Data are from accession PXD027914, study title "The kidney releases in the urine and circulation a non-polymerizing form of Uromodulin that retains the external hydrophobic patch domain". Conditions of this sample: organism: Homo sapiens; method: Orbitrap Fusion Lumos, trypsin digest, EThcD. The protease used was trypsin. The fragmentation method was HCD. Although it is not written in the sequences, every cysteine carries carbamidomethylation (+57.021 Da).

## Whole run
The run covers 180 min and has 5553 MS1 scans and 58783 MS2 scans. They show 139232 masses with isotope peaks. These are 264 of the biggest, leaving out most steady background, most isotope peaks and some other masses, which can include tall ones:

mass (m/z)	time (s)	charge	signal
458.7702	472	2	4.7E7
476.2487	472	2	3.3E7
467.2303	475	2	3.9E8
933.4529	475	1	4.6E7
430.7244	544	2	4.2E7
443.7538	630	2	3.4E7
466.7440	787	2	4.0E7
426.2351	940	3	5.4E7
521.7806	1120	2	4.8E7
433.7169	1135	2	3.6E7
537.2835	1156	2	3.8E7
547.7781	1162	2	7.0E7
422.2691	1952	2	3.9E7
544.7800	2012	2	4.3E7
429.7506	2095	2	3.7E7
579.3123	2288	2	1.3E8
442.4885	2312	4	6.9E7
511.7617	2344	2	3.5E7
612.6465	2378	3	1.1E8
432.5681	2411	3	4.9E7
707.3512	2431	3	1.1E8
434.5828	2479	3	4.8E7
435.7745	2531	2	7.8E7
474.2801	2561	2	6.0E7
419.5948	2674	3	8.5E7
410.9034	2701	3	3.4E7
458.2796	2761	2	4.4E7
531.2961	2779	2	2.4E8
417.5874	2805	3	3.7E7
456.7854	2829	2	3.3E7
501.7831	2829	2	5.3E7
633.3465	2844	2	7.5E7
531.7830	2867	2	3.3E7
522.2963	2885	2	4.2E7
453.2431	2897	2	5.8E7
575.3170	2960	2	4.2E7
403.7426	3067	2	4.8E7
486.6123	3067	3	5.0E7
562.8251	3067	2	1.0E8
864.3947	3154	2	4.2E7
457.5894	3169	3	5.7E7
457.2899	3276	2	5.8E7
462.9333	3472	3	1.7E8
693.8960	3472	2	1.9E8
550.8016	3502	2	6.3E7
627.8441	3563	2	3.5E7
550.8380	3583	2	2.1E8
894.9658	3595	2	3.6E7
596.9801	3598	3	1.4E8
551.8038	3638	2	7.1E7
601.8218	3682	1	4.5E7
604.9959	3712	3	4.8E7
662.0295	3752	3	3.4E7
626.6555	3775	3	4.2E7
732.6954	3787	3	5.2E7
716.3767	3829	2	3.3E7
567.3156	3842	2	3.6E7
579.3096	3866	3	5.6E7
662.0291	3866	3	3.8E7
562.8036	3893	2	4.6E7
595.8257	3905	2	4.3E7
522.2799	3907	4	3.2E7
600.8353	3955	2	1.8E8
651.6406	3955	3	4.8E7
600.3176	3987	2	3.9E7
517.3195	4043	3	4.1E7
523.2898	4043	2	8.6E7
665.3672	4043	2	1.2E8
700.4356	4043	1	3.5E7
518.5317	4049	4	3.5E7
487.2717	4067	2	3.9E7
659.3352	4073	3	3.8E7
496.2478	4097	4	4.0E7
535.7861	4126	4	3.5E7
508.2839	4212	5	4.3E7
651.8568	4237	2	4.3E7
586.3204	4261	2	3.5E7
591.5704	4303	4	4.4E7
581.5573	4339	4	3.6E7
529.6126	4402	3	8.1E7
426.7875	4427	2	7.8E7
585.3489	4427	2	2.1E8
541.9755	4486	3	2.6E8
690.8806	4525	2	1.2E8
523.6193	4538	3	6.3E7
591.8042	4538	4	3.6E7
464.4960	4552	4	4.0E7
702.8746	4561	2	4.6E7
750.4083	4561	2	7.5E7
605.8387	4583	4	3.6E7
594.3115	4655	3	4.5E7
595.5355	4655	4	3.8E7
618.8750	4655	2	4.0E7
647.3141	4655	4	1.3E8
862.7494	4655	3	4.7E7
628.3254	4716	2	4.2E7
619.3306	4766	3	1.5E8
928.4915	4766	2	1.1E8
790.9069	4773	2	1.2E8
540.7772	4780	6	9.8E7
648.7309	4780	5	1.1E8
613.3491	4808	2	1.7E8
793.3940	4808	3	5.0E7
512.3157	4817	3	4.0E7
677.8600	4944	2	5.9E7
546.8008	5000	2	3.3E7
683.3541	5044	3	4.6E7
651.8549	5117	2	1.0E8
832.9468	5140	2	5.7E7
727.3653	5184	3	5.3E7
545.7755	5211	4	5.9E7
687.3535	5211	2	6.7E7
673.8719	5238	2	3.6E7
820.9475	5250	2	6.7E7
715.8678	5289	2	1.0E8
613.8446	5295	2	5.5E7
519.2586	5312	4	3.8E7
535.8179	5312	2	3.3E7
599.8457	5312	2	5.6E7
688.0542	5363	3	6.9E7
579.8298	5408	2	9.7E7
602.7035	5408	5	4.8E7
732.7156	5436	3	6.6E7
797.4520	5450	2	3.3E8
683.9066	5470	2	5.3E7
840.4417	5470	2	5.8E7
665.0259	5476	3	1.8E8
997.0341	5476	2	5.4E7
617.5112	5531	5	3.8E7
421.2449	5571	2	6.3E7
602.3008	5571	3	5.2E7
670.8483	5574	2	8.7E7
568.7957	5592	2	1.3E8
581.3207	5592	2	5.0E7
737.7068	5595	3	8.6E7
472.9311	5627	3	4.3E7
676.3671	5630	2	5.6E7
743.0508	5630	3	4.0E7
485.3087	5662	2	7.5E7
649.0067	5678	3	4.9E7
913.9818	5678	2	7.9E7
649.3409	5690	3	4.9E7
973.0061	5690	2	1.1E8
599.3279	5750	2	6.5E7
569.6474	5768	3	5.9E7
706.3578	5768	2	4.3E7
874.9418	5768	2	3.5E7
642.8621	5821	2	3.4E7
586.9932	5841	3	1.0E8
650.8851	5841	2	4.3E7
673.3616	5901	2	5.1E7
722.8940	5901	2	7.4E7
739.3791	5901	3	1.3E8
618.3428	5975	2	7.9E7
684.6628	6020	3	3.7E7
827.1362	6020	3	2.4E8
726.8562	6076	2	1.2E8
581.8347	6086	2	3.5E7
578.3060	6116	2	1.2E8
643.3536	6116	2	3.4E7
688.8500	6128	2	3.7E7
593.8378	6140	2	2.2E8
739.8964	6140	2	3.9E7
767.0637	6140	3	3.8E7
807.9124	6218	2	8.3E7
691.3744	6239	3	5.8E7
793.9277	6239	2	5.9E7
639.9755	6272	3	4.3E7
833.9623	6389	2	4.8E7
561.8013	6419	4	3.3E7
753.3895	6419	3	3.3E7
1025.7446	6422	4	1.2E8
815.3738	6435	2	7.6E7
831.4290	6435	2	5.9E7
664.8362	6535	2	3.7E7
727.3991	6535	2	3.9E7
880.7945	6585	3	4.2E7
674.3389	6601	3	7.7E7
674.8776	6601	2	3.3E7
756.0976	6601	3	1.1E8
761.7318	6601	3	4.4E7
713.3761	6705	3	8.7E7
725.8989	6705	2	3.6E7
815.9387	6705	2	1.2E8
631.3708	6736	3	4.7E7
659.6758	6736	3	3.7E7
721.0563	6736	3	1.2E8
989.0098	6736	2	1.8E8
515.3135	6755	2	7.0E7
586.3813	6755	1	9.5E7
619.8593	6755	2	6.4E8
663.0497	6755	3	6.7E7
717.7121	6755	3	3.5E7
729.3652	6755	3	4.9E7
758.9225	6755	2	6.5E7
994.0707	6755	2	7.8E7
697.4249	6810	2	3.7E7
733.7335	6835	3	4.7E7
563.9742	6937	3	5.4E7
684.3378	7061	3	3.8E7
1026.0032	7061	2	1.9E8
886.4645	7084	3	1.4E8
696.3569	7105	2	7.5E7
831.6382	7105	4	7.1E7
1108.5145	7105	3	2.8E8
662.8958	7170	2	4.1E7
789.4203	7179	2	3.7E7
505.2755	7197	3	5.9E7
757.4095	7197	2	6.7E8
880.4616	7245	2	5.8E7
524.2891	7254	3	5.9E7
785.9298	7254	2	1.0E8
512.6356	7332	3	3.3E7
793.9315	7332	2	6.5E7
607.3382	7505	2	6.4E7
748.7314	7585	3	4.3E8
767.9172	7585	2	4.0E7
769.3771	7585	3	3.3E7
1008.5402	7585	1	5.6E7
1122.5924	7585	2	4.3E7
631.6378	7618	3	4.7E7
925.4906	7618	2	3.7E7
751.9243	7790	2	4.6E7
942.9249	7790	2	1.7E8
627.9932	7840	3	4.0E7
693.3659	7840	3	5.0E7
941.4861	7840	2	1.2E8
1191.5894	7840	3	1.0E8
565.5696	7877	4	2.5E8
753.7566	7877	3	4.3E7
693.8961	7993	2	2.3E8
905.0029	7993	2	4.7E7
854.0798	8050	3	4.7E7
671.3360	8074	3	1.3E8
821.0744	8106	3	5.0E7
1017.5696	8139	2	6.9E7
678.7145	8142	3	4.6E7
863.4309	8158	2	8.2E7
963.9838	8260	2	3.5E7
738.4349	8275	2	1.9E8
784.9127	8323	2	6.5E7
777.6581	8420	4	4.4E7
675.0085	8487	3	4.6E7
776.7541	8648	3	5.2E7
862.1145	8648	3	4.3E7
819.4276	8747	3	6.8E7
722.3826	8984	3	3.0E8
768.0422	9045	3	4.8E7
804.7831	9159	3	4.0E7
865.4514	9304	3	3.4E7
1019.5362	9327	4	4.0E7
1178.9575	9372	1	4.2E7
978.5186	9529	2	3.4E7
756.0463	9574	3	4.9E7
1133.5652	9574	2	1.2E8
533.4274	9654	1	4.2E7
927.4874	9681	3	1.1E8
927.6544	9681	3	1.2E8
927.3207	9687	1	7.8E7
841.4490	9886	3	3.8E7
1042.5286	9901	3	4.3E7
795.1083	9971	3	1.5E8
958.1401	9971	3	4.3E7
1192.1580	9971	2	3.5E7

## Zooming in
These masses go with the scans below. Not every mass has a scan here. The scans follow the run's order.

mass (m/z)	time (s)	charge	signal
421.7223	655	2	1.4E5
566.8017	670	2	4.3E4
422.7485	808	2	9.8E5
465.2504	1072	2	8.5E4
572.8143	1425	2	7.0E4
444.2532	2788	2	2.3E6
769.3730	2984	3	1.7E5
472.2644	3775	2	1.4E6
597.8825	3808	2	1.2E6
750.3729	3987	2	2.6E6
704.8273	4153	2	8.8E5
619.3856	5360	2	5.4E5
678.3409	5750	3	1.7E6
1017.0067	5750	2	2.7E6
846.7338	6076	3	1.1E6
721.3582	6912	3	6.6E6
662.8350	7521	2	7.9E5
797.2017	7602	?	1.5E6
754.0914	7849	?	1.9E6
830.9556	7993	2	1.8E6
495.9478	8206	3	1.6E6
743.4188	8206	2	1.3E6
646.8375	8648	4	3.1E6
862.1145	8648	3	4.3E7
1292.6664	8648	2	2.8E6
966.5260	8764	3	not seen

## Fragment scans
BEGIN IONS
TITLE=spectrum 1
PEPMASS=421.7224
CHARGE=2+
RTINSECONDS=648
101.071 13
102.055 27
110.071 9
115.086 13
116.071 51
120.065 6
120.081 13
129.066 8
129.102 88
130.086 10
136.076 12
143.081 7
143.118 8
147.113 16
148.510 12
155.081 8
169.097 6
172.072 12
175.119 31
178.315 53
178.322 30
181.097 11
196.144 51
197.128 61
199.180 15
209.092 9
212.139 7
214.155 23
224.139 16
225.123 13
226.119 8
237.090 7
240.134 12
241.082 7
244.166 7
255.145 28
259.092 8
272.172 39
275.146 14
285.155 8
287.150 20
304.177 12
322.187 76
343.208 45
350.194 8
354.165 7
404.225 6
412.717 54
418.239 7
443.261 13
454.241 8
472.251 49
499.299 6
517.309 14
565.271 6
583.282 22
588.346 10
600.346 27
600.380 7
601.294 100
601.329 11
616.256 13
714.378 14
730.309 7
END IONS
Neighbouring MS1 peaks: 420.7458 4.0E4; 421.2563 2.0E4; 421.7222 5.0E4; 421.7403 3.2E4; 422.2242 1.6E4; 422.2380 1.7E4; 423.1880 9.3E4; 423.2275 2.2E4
Peaks accounted for: y1 (175.119); y2 (272.172); y3 (343.208); y4 (472.251); y5 (601.294); y6 (714.378); y2-NH3 (255.145); y4-H2O (454.241); y5-H2O (583.282); b2-H2O (224.139); b2-NH3 (225.123); b3-NH3 (354.165); a1 (101.071); a2 (214.155); prec-H2O^2 (412.717); imm E (102.055)
First choice: QLEEAPR
Conf.: 99%

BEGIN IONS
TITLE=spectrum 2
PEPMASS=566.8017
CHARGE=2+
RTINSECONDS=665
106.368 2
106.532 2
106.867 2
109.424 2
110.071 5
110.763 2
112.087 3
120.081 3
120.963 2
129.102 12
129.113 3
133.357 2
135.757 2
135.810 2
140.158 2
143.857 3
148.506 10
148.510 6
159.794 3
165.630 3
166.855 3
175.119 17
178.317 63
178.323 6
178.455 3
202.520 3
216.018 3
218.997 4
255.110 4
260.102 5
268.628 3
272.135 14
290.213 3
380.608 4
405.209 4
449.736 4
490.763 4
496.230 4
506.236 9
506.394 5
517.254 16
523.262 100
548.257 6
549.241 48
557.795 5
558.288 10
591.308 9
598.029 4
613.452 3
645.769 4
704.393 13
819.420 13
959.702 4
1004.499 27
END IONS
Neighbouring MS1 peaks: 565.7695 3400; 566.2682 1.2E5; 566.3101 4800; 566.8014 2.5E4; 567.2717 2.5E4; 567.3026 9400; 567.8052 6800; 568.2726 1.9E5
Peaks accounted for: y1 (175.119); y3 (405.209); y5 (591.308); y6 (704.393); y7 (819.420); y9 (1004.499); prec-H2O^2 (557.795); prec-NH3^2 (558.288); imm R-NH3 (112.087); imm R (129.113)
First choice: KGQDLSVTER
Conf.: 95%

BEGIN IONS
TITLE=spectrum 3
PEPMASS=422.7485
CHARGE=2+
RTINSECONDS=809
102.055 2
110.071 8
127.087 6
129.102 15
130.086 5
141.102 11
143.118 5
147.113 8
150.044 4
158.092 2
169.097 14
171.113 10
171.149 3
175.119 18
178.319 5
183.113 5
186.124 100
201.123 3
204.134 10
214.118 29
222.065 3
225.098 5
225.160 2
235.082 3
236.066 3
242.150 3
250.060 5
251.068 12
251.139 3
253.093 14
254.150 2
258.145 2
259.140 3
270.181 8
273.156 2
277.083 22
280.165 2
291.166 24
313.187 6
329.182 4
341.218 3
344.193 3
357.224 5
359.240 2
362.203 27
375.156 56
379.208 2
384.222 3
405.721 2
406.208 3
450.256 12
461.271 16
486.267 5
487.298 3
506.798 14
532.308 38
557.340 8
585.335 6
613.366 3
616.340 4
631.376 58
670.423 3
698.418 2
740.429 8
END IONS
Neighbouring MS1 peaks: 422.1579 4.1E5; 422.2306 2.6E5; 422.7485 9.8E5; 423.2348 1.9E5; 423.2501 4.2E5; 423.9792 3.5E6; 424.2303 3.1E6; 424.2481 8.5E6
Peaks accounted for: y1 (147.113); y2 (204.134); y3 (291.166); y4 (362.203); y5 (461.271); y6 (532.308); y7 (631.376); b2 (214.118); b3 (313.187); b4 (384.222); y1-H2O (129.102); y1-NH3 (130.086); y3-H2O (273.156); y4-H2O (344.193); y6-NH3^2 (258.145); y7-H2O (613.366); a2 (186.124); int(VA-CO) (143.118); int(VA) (171.113); int(AVA) (242.150); int(VVA) (270.181); int(AVAS) (329.182); int(VAVA) (341.218)
First choice: NVVAVASGK
Conf.: 99%

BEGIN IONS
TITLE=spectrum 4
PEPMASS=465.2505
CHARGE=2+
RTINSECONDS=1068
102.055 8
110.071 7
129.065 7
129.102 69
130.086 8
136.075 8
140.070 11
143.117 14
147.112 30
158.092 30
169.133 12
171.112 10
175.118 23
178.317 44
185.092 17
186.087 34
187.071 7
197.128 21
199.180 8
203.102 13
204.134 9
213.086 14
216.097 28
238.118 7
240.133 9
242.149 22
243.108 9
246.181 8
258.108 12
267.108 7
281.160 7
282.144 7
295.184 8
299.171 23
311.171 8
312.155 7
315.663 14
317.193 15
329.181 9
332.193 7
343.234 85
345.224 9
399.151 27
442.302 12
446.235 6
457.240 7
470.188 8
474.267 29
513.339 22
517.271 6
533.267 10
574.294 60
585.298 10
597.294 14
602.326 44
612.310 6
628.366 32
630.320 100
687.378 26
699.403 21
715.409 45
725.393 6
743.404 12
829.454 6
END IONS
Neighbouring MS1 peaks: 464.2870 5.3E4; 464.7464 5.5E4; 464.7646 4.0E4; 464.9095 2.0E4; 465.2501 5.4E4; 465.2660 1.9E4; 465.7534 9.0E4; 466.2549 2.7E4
Peaks accounted for: y1 (147.112); y2 (246.181); y3 (343.234); y4 (442.302); y5 (513.339); y6 (628.366); y7 (699.403); y1-H2O (129.102); y1-NH3 (130.086); b2-H2O (213.086); b4-H2O (399.151); b5-H2O (470.188); a1 (102.055); a2 (203.102); int(ADA) (258.108)
First choice: ETADAVPVK
Conf.: 99%

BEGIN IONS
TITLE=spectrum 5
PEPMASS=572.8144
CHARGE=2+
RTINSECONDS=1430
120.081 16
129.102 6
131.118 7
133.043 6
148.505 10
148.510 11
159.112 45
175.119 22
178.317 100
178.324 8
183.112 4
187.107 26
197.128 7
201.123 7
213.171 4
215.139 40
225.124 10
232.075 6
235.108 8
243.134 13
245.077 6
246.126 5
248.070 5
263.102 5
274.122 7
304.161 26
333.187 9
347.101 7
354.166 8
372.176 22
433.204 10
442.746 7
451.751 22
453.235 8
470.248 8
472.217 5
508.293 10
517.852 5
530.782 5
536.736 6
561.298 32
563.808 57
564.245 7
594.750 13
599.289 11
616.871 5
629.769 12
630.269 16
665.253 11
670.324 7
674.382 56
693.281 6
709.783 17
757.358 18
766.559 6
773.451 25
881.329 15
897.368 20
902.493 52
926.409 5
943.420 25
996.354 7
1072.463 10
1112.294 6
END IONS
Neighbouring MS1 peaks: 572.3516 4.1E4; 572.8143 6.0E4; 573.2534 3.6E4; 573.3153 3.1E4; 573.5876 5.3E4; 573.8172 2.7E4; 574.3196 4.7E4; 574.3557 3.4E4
Peaks accounted for: y1 (175.119); y2 (304.161); y3 (433.204); y4 (561.298); y5 (674.382); y6 (773.451); y7 (902.493); y7^2 (451.751); y8^2 (508.293); b2 (243.134); b3 (372.176); y7-H2O^2 (442.746); b2-H2O (225.124); b3-H2O (354.166); b4-H2O (453.235); a2 (215.139); prec-H2O^2 (563.808)
First choice: EIEVIKEER
Conf.: 98%
Probable second peptide in the scan: SVLCADEGESAEHSAR, charge 3, m/z 573.25; its peaks: b2 (187.107); y3 (333.187); y4 (470.248); y5 (599.289); y6 (670.324); y7 (757.358); y9 (943.420); y10 (1072.463)

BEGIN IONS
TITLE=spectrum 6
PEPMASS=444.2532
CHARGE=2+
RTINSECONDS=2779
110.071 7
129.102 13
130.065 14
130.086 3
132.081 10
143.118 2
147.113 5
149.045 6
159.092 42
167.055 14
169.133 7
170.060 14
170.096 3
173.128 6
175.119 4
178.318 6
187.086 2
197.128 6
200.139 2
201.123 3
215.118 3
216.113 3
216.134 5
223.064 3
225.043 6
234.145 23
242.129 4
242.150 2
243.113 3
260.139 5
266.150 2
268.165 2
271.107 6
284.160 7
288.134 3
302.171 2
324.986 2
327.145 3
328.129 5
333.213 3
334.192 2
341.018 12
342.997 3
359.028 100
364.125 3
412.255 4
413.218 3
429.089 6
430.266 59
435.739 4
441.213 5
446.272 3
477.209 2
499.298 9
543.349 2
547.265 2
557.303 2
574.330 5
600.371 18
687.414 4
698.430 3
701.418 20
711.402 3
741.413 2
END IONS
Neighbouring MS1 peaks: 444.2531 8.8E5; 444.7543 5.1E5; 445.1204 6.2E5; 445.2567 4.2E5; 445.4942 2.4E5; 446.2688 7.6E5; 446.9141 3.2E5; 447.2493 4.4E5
Peaks accounted for: y1 (147.113); y2 (234.145); y3 (333.213); y4 (430.266); y5 (543.349); y6 (600.371); y7 (701.418); b2 (288.134); y1-H2O (129.102); y1-NH3 (130.086); y2-H2O (216.134); y4-H2O (412.255); b3-H2O (327.145); a2 (260.139); prec-NH3^2 (435.739); int(PVS-H2O) (266.150); int(GIP) (268.165); int(PVS) (284.160); imm W (159.092)
First choice: WTGIPVSK
Conf.: 99%

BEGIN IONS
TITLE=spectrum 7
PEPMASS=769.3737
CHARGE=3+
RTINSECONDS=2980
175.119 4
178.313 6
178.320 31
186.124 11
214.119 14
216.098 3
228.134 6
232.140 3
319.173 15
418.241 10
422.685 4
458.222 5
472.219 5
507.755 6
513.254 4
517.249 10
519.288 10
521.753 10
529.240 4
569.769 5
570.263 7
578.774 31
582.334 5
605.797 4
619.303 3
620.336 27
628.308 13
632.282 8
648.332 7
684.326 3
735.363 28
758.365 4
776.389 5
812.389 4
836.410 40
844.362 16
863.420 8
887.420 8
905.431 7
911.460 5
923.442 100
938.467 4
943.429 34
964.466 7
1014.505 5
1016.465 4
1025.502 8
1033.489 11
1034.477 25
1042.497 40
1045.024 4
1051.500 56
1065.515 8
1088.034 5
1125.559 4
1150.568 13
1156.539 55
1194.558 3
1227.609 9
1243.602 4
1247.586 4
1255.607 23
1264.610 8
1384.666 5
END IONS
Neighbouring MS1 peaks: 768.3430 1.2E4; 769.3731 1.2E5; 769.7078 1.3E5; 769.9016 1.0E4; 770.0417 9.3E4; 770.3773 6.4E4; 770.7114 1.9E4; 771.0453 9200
Peaks accounted for: y1 (175.119); y2 (232.140); y3 (319.173); y4 (418.241); y5 (519.288); y6 (620.336); y7 (735.363); y8 (836.410); y9 (923.442); y10 (1051.500); y11 (1150.568); y12 (1264.610); y20^2 (1088.034); b5 (632.282); b7 (844.362); b7^2 (422.685); b8 (943.429); b8^2 (472.219); b9 (1042.497); b9^2 (521.753); b10 (1156.539); b10^2 (578.774); b11 (1255.607); b11^2 (628.308); y9-H2O (905.431); y10-H2O (1033.489); y10-NH3 (1034.477); y10-H2O^2 (517.249); y12-NH3 (1247.586); b10-H2O^2 (569.769); b10-NH3^2 (570.263); b11-H2O^2 (619.303); a9 (1014.505); a11 (1227.609); int(VN-CO) (186.124); int(VN) (214.119); int(SQ) (216.098); int(VQ) (228.134)
First choice: MSQERPDVVNVQSTDTTVSGR
Conf.: 99%

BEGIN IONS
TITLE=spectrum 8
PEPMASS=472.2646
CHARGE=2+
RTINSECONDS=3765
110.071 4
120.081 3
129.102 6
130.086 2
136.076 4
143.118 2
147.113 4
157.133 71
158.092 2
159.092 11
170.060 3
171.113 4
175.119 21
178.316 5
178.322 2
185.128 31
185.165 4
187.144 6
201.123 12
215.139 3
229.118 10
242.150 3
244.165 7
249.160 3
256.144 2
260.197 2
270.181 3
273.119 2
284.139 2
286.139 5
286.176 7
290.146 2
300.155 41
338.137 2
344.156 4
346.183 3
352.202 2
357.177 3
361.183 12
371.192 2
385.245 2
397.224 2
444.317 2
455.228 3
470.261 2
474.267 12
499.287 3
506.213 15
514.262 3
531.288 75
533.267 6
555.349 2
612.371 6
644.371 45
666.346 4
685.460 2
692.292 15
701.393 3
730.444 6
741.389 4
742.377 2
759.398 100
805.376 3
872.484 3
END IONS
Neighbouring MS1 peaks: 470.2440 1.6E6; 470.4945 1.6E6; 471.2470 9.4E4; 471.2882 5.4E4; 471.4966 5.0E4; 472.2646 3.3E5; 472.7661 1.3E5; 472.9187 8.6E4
Peaks accounted for: y1 (175.119); y2 (290.146); y3 (361.183); y4 (474.267); y5 (531.288); y6 (644.371); y7 (759.398); y8 (872.484); b2 (185.128); b3 (300.155); b5 (470.261); y1-NH3 (158.092); y2-NH3 (273.119); y3-NH3 (344.156); y5-NH3 (514.262); y7-H2O (741.389); y7-NH3 (742.377); a2 (157.133); int(LG-CO) (143.118); int(LG) (171.113); int(LD-CO) (201.123); int(LD) (229.118); int(GLA) (242.150); int(DLG) (286.139); int(GLAD) (357.177)
First choice: ALDLGLADR
Conf.: 95%

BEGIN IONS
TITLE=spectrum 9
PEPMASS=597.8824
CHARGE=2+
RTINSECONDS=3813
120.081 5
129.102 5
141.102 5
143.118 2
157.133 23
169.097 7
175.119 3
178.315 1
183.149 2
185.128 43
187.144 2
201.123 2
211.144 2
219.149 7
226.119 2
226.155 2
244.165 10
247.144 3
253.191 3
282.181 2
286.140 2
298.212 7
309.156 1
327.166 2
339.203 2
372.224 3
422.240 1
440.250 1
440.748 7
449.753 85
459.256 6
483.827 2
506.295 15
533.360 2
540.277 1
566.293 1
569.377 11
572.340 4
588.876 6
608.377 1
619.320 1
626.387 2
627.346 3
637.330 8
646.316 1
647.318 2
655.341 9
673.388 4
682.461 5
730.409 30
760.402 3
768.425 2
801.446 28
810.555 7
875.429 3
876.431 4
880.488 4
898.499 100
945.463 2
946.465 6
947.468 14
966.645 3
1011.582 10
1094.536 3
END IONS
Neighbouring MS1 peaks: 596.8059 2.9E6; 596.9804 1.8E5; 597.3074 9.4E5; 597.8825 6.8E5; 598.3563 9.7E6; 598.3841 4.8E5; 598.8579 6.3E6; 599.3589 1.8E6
Peaks accounted for: y1 (175.119); y5 (569.377); y6 (682.461); y7 (810.555); y9 (966.645); y9^2 (483.827); y10^2 (533.360); b3 (286.140); b6 (626.387); b6-H2O (608.377); a2 (201.123); prec-H2O^2 (588.876)
First choice: EVGVKIPVVVR
Conf.: 90%
Probable second peptide in the scan: AILPAGTLSGAPK, charge 2, m/z 598.36; its peaks: b2 (185.128); y2 (244.165); b3 (298.212); y4 (372.224); y5 (459.256); y6 (572.340); y7 (673.388); y8 (730.409); y9 (801.446); y10 (898.499); y11 (1011.582)

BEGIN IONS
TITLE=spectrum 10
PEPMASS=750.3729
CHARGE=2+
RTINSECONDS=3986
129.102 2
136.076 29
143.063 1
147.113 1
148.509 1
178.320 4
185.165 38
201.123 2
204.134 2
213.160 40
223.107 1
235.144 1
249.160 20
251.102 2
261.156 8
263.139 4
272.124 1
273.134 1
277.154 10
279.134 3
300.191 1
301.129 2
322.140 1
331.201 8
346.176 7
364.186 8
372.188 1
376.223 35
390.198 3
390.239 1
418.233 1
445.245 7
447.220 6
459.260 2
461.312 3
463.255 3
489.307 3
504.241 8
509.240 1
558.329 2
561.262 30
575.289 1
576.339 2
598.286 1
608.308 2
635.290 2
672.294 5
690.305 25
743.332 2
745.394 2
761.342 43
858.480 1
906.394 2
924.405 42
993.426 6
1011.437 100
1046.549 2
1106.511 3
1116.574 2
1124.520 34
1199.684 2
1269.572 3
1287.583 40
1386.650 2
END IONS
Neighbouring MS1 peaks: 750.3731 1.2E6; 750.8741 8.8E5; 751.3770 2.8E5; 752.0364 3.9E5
Peaks accounted for: y1 (147.113); y2 (204.134); y3 (261.156); y4 (390.198); y5 (447.220); y6 (504.241); y7 (561.262); y8 (690.305); y9 (761.342); y10 (924.405); y11 (1011.437); y12 (1124.520); y13 (1287.583); y14 (1386.650); b2 (213.160); b3 (376.223); b4 (489.307); b5 (576.339); y1-H2O (129.102); y4-H2O (372.188); y8-H2O (672.294); y9-H2O (743.332); y10-H2O (906.394); y11-H2O (993.426); y12-H2O (1106.511); y13-H2O (1269.572); y13-H2O^2 (635.290); b5-H2O (558.329); a2 (185.165); a4 (461.312); int(LS) (201.123); int(SY-CO) (223.107); int(VY-CO) (235.144); int(YL-CO) (249.160); int(SY) (251.102); int(VY) (263.139); int(YL) (277.154); int(SYA) (322.140); int(YLS-H2O) (346.176); int(YLS) (364.186); int(VYLS) (463.255); imm Y (136.076)
First choice: LVYLSYAEGGGEGGK
Conf.: 99%

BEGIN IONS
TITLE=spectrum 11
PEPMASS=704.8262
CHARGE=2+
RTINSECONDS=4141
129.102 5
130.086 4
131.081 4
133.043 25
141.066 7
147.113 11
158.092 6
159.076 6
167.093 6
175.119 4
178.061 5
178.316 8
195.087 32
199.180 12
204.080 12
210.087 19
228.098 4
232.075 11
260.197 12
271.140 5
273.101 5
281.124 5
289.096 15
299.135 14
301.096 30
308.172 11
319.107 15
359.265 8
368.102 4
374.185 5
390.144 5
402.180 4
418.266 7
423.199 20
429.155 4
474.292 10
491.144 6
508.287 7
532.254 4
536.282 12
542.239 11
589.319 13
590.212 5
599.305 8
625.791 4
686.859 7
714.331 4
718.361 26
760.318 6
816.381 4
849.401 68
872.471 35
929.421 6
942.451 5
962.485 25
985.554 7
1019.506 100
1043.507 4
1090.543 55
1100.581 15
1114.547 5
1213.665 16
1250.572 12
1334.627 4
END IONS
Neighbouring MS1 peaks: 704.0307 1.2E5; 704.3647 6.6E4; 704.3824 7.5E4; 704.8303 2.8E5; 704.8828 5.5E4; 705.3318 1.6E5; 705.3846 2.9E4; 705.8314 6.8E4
Peaks accounted for: y1 (147.113); y2 (260.197); y3 (359.265); y4 (474.292); y5 (589.319); y6 (718.361); y7 (849.401); y8 (962.485); y9 (1019.506); y10 (1090.543); y11 (1250.572); y11^2 (625.791); b2 (159.076); b3 (319.107); b4 (390.144); y1-H2O (129.102); y1-NH3 (130.086); b2-H2O (141.066); b3-H2O (301.096); b5-H2O (429.155); b6-H2O (542.239); a2 (131.081); int(CA-CO) (204.080); int(CA) (232.075); int(CAG) (289.096); int(CAGL) (402.180); int(MEDD) (491.144); imm C(cam) (133.043)
First choice: GTCAGLMEDDVLK
Conf.: 99%

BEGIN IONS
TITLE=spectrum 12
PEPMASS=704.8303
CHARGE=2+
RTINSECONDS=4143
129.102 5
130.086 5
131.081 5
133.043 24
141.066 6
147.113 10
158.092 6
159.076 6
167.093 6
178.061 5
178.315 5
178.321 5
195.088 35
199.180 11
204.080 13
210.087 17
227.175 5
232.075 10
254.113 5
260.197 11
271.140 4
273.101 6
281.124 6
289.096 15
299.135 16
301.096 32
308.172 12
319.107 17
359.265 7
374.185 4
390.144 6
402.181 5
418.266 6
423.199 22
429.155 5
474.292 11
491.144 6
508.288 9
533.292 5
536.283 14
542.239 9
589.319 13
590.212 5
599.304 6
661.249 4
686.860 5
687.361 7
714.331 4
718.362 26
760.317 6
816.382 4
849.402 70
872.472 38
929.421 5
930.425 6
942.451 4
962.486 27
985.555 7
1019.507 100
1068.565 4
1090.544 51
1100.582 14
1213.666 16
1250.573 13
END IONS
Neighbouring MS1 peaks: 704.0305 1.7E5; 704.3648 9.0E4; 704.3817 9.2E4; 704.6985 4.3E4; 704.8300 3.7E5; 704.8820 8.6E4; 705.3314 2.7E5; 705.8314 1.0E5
The same precursor as scan 11 and at about the same time. The peaks in common include that scan's y4, y5, y6, y7, y8, y9, y10 and y11.
Peaks accounted for: y1 (147.113); y2 (260.197); y3 (359.265); y4 (474.292); y5 (589.319); y6 (718.362); y7 (849.402); y8 (962.486); y9 (1019.507); y10 (1090.544); y11 (1250.573); b2 (159.076); b3 (319.107); b4 (390.144); y1-H2O (129.102); y1-NH3 (130.086); b2-H2O (141.066); b3-H2O (301.096); b5-H2O (429.155); b6-H2O (542.239); a2 (131.081); int(CA-CO) (204.080); int(CA) (232.075); int(CAG) (289.096); int(CAGL) (402.181); int(MEDD) (491.144); imm C(cam) (133.043)
First choice: GTCAGLMEDDVLK
Conf.: 90%

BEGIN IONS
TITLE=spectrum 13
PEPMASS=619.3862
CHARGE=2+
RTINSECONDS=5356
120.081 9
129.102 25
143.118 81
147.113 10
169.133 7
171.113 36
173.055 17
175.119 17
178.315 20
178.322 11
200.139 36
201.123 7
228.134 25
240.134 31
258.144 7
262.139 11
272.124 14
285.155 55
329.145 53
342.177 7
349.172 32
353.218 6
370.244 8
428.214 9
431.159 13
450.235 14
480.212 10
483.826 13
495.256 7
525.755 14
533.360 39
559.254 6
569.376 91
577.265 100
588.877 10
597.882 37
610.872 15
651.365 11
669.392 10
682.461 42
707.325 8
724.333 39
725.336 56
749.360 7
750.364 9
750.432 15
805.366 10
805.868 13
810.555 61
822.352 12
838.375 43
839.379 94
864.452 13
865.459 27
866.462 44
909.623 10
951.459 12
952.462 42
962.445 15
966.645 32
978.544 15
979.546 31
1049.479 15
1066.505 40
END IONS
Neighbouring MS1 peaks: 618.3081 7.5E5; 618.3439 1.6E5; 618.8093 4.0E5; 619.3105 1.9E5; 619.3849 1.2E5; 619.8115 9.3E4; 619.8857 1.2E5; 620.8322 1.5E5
Relative to scan 9, the neutral mass is about 43.01 Da heavier. Shared peaks include that scan's y1, y5, y6, y7, y9, y9^2 and y10^2. Moved by the same mass: scan 9's b3 to 329.145, b6 to 669.392.
Peaks accounted for: y1 (175.119); y5 (569.376); y6 (682.461); y7 (810.555); y8 (909.623); y9 (966.645); y9^2 (483.826); y10^2 (533.360); b1 (173.055); b2 (272.124); b3 (329.145); b4 (428.214); b6 (669.392); prec-NH3^2 (610.872)
First choice: (carb)-EVGVKIPVVVR
Conf.: 90%

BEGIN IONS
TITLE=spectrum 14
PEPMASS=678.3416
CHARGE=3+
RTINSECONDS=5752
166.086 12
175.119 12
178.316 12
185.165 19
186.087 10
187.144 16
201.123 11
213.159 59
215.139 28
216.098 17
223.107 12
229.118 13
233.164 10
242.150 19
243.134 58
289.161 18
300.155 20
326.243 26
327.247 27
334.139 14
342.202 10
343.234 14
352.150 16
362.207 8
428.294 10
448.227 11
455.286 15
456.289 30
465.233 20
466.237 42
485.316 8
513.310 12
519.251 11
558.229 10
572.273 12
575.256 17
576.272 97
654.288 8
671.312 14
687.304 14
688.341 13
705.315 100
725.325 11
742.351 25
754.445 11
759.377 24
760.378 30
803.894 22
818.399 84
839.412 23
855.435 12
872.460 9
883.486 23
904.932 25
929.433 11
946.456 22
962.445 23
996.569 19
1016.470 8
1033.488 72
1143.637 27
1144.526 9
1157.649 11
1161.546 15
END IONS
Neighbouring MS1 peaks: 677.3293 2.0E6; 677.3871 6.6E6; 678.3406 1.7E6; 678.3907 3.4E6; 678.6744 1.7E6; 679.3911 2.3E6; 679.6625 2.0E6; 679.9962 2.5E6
Peaks accounted for: y1 (175.119); y2 (289.161); y4 (519.251); y5 (576.272); y6 (705.315); y7 (818.399); y8 (946.456); y9 (1033.488); y10 (1161.546); b2 (186.087); b5 (575.256); b6 (688.341); b7 (759.377); b8 (872.460); y6-H2O (687.304); y8-NH3 (929.433); y9-NH3 (1016.470); y10-NH3 (1144.526); y10-H2O^2 (572.273); b5-NH3 (558.229); b6-NH3 (671.312); b7-NH3 (742.351); b8-NH3 (855.435); int(LE-CO) (215.139); int(QS) (216.098); int(LQ) (242.150); int(LE) (243.134); int(LEG) (300.155)
First choice: ANQNFLALQSQLEGTENR
Conf.: 99%

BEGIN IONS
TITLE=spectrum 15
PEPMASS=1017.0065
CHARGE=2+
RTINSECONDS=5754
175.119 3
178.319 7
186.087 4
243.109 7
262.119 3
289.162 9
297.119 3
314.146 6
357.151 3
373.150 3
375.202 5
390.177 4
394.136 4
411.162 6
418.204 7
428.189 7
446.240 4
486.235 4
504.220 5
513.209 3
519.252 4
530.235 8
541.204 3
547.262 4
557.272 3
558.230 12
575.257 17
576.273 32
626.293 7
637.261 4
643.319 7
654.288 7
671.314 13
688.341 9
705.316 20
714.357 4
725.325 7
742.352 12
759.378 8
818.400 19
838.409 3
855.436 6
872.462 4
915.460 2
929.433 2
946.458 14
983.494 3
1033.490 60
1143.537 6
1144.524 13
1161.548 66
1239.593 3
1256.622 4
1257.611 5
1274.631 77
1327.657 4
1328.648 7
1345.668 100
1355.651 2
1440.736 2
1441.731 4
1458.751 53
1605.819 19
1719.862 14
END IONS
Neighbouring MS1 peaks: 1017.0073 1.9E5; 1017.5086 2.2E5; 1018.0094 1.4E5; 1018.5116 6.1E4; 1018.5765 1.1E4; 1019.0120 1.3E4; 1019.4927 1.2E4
The same neutral mass as scan 14, in a different charge state and at about the same time. Recurring here: that scan's y2, y4, y5, y6, y7, y8, y9 and y10.
Peaks accounted for: y1 (175.119); y2 (289.162); y3 (418.204); y4 (519.252); y5 (576.273); y6 (705.316); y7 (818.400); y8 (946.458); y9 (1033.490); y10 (1161.548); y11 (1274.631); y12 (1345.668); y13 (1458.751); y14 (1605.819); y15 (1719.862); b2 (186.087); b3 (314.146); b4 (428.189); b5 (575.257); b6 (688.341); b7 (759.378); b8 (872.462); y8-NH3 (929.433); y10-H2O (1143.537); y10-NH3 (1144.524); y11-H2O (1256.622); y11-NH3 (1257.611); y12-H2O (1327.657); y12-NH3 (1328.648); y13-NH3 (1441.731); y16-H2O^2 (915.460); b3-NH3 (297.119); b4-NH3 (411.162); b5-NH3 (558.230); b6-NH3 (671.314); b7-NH3 (742.352); b8-NH3 (855.436); b9-NH3 (983.494); a5 (547.262); int(NQ) (243.109); int(NF) (262.119); int(NQN) (357.151); int(NFL) (375.202); int(QNF) (390.177); int(NFLA) (446.240); int(NQNF) (504.220)
First choice: ANQNFLALQSQLEGTENR
Conf.: 99%

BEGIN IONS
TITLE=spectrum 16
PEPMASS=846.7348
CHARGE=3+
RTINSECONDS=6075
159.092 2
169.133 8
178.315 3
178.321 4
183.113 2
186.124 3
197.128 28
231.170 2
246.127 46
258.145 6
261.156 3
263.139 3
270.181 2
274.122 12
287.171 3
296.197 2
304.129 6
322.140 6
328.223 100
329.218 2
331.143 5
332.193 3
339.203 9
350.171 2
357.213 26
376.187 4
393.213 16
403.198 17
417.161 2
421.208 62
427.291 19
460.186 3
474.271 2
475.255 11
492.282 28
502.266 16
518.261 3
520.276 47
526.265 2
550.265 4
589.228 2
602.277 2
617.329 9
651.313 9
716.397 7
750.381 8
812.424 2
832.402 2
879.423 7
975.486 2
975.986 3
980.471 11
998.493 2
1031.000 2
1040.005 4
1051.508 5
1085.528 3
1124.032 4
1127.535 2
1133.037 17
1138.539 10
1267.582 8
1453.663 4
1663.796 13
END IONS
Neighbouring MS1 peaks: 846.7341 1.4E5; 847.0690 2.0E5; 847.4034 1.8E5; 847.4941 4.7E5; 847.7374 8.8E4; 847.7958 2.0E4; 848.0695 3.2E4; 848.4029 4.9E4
Peaks accounted for: y2 (261.156); y3 (332.193); y5 (550.265); y6 (651.313); y7 (750.381); y8 (879.423); y9 (980.471); y10 (1051.508); y11 (1138.539); y12 (1267.582); y13 (1453.663); y15 (1663.796); y15^2 (832.402); y18^2 (975.486); y19^2 (1040.005); y21^2 (1133.037); b2 (274.122); b3 (331.143); b4 (460.186); b5 (589.228); b10 (1085.528); y19-H2O^2 (1031.000); y21-H2O^2 (1124.032); a2 (246.127); int(TGK) (287.171); int(GEET) (417.161); int(PLWE) (526.265); imm W (159.092); y18^2 M+1 (975.986)
First choice: CIGEETGKPLWESATEVTSMANK
Conf.: 99%

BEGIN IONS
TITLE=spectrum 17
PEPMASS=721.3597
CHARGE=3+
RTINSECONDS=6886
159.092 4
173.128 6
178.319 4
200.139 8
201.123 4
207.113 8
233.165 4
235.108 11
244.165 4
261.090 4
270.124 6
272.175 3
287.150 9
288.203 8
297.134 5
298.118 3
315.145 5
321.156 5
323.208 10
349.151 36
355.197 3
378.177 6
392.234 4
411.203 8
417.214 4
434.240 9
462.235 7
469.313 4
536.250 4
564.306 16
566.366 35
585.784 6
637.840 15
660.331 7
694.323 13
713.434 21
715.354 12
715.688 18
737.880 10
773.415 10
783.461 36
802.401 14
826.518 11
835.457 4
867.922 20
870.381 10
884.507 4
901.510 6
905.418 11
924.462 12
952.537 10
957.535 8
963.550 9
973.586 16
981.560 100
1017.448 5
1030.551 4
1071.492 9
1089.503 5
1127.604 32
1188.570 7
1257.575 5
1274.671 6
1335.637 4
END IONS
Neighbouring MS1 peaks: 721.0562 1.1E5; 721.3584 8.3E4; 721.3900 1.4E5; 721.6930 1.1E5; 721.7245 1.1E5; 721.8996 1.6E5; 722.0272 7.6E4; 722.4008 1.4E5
Peaks accounted for: y2 (288.203); y5 (660.331); y6 (773.415); y7 (901.510); y8 (1030.551); y9 (1127.604); y9^2 (564.306); y10 (1274.671); y10^2 (637.840); y12^2 (737.880); y13^2 (802.401); y14^2 (867.922); y15^2 (924.462); b2 (315.145); b2-H2O (297.134); b2-NH3 (298.118); b3-NH3 (411.203); b7-H2O (870.381); b8-H2O (1017.448); a2 (287.150); prec-H2O^3 (715.354); prec-NH3^3 (715.688); int(PEK) (355.197); imm W (159.092)
First choice: QWIMEAEFPEKLNEEIR
Conf.: 99%
Probable second peptide in the scan: SFNIPTPPLDTLK, charge 2, m/z 721.90; its peaks: b2 (235.108); b3 (349.151); b4 (462.235); y7 (783.461); y8 (884.507); y9 (981.560)

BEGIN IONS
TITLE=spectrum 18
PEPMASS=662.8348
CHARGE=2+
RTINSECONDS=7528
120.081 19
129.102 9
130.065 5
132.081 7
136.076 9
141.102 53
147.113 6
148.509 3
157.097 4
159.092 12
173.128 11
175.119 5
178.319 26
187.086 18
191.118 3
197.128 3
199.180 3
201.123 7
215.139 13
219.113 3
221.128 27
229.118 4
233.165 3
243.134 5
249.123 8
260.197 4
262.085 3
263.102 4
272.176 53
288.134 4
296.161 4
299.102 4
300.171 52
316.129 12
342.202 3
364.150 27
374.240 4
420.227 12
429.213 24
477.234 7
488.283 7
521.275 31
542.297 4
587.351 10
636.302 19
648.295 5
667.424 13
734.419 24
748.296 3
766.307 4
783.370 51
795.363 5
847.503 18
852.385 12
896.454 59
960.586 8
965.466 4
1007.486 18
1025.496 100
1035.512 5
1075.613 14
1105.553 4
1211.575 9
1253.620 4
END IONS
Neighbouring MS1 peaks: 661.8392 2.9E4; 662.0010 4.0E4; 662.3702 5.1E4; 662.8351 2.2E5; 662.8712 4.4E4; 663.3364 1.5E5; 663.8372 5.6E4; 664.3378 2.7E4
Peaks accounted for: y1 (147.113); y2 (260.197); y3 (420.227); y4 (521.275); y5 (636.302); y6 (783.370); y7 (896.454); y8 (1025.496); y9 (1211.575); b2 (300.171); b3 (429.213); b4 (542.297); y1-H2O (129.102); y8-H2O (1007.486); a2 (272.176); int(EL-CO) (215.139); int(EL) (243.134); int(TC) (262.085); int(FD) (263.102); int(WE-CO) (288.134); int(WE) (316.129); int(FDT) (364.150); int(LFDT) (477.234); imm F (120.081); imm W (159.092)
First choice: LWELFDTCIK
Conf.: 99%

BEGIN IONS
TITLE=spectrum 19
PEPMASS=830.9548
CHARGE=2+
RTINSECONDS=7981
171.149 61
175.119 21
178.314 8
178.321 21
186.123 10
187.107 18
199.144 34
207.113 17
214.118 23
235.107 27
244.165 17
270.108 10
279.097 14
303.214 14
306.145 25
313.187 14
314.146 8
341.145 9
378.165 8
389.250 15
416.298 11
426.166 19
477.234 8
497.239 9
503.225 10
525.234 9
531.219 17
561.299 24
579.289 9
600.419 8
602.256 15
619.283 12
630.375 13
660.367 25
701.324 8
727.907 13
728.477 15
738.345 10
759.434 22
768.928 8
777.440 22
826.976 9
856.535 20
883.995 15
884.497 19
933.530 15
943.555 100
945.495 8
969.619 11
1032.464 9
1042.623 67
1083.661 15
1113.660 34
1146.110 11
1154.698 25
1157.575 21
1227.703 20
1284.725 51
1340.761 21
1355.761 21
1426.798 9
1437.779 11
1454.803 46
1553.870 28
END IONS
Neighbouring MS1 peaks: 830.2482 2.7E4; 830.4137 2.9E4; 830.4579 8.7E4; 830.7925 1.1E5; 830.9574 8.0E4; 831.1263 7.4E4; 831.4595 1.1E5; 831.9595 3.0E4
Peaks accounted for: y1 (175.119); y3 (389.250); y5 (561.299); y6 (660.367); y7 (759.434); y9 (943.555); y10 (1042.623); y11 (1113.660); y12 (1227.703); y13 (1284.725); y14 (1355.761); y15 (1426.798); b2 (235.107); b3 (306.145); b7 (619.283); b6-NH3 (531.219); b7-NH3 (602.256); b8-NH3 (701.324); a2 (207.113); int(VV-CO) (171.149); int(VV) (199.144); int(AAGN) (314.146)
First choice: AYAAGNAVIAVVGDLTR
Conf.: 99%

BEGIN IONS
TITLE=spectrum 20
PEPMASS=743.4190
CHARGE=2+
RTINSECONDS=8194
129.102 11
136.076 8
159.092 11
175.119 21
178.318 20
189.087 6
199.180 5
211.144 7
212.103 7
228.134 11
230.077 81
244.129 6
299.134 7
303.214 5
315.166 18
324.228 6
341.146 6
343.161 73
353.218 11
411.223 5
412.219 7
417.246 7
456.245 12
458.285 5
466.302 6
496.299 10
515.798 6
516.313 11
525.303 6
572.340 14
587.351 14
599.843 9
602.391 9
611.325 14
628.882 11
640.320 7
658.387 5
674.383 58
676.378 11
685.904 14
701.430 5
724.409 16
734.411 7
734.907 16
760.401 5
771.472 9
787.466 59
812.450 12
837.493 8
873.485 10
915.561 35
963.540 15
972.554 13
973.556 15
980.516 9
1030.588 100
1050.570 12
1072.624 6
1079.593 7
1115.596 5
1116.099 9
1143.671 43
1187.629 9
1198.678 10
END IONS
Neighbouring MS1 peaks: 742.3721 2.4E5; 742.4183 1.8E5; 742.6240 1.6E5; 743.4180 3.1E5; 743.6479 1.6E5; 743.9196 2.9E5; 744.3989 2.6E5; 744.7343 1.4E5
Peaks accounted for: y1 (175.119); y3 (417.246); y4 (516.313); y5 (587.351); y6 (674.383); y7 (787.466); y8 (915.561); y8^2 (458.285); y9 (1030.588); y9^2 (515.798); y10 (1143.671); y10^2 (572.340); y11^2 (628.882); y12^2 (685.904); b2 (230.077); b3 (343.161); b4 (456.245); b7 (812.450); a3 (315.166); prec-H2O^2 (734.411); prec-NH3^2 (734.907); int(NL) (228.134); int(DK) (244.129)
First choice: DNLIDKLSAVLER
Conf.: 99%
Probable second peptide in the scan: SEPNSLLPENLNDNKIINQLIDLHAR, charge 4, m/z 743.40; its peaks: y4 (496.299); y5 (611.325); y6 (724.409); y7 (837.493); y9 (1079.593)

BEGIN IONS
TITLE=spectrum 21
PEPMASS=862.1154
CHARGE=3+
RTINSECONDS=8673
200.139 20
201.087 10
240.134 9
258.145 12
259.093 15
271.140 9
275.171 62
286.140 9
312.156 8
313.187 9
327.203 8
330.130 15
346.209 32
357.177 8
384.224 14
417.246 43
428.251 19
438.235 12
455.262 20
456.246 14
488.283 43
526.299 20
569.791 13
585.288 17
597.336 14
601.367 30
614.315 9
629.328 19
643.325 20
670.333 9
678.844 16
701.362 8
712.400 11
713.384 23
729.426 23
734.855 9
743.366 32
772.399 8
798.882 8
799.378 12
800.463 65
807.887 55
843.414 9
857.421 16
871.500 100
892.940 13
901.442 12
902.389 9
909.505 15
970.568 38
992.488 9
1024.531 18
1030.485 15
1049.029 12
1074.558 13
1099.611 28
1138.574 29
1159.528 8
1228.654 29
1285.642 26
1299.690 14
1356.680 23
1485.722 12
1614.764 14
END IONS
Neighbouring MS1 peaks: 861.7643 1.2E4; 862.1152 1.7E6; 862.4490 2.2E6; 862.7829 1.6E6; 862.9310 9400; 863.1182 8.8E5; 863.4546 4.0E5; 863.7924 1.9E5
Peaks accounted for: y2 (275.171); y3 (346.209); y4 (417.246); y5 (488.283); y6 (601.367); y7 (729.426); y8 (800.463); y9 (871.500); y10 (970.568); y11 (1099.611); y12 (1228.654); y13 (1299.690); b3 (286.140); b5 (456.246); b6 (585.288); b7 (713.384); b9 (909.505); b10 (1024.531); b11 (1138.574); b11^2 (569.791); b12 (1285.642); b12^2 (643.325); b13 (1356.680); b13^2 (678.844); b14 (1485.722); b14^2 (743.366); b15 (1614.764); b15^2 (807.887); b16^2 (857.421); b17^2 (892.940); b19^2 (992.488); b20^2 (1049.029); y7-NH3 (712.400); y15-NH3^2 (772.399); b5-H2O (438.235); b13-NH3^2 (670.333); b14-NH3^2 (734.855); b15-H2O^2 (798.882); b15-NH3^2 (799.378); a3 (258.145); a5 (428.251); int(AK) (200.139); int(AE) (201.087); int(EE) (259.093); int(AAQ) (271.140); int(PVD) (312.156); int(AQL) (313.187); int(LAAA) (327.203); int(AEE) (330.130); int(GEGI) (357.177); int(AAQL) (384.224)
First choice: VGEGIEKPVDNFAEEVAAQLAAAKQ
Conf.: 99%

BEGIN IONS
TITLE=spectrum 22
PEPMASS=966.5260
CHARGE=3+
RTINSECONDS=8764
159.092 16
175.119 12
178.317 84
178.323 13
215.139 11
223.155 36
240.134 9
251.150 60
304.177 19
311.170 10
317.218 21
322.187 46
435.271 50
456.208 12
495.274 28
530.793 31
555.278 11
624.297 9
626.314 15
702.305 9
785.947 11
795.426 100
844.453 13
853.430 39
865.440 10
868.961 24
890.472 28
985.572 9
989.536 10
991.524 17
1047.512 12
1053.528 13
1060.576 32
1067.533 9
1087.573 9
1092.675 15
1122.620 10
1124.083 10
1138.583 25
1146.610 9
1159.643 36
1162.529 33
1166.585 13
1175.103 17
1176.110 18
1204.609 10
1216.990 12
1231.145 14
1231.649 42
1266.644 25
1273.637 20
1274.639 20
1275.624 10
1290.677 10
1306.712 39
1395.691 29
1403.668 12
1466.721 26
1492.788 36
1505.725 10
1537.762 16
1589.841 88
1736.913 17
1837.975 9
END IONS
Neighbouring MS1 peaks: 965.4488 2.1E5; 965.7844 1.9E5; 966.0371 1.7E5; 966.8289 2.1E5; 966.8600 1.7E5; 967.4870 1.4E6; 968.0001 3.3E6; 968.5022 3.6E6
Peaks accounted for: y3 (317.218); y9 (985.572); y10 (1122.620); y13 (1492.788); y14 (1589.841); y14^2 (795.426); y15 (1736.913); y15^2 (868.961); y23^2 (1231.145); b2 (251.150); b3 (322.187); b4 (435.271); b9 (890.472); b10 (989.536); b10^2 (495.274); b11 (1060.576); b11^2 (530.793); b12 (1159.643); b13 (1306.712); b3-H2O (304.177); a2 (223.155); int(PSGVD) (456.208); int(PSGVDV) (555.278); y23^2 M+1 (1231.649)
First choice: HLALPSGVDVAVFPPCLHINQVVDGLK with an M+2 precursor
Conf.: 90%

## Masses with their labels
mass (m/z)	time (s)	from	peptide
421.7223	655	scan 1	QLEEAPR
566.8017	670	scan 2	KGQDLSVTER
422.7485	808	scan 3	NVVAVASGK
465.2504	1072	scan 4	ETADAVPVK
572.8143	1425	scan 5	EIEVIKEER
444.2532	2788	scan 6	WTGIPVSK
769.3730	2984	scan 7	MSQERPDVVNVQSTDTTVSGR
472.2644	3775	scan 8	ALDLGLADR
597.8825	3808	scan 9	EVGVKIPVVVR
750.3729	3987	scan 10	LVYLSYAEGGGEGGK
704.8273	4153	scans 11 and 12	GTCAGLMEDDVLK
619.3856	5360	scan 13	(carb)-EVGVKIPVVVR
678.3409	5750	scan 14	ANQNFLALQSQLEGTENR
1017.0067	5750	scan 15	ANQNFLALQSQLEGTENR
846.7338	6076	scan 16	CIGEETGKPLWESATEVTSMANK
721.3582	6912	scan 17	QWIMEAEFPEKLNEEIR
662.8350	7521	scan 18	LWELFDTCIK
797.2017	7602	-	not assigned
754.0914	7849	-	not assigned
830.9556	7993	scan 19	AYAAGNAVIAVVGDLTR
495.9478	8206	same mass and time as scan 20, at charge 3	DNLIDKLSAVLER
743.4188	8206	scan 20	DNLIDKLSAVLER
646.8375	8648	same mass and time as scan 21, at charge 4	VGEGIEKPVDNFAEEVAAQLAAAKQ
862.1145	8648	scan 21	VGEGIEKPVDNFAEEVAAQLAAAKQ
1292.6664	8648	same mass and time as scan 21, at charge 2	VGEGIEKPVDNFAEEVAAQLAAAKQ
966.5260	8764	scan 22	HLALPSGVDVAVFPPCLHINQVVDGLK with an M+2 precursor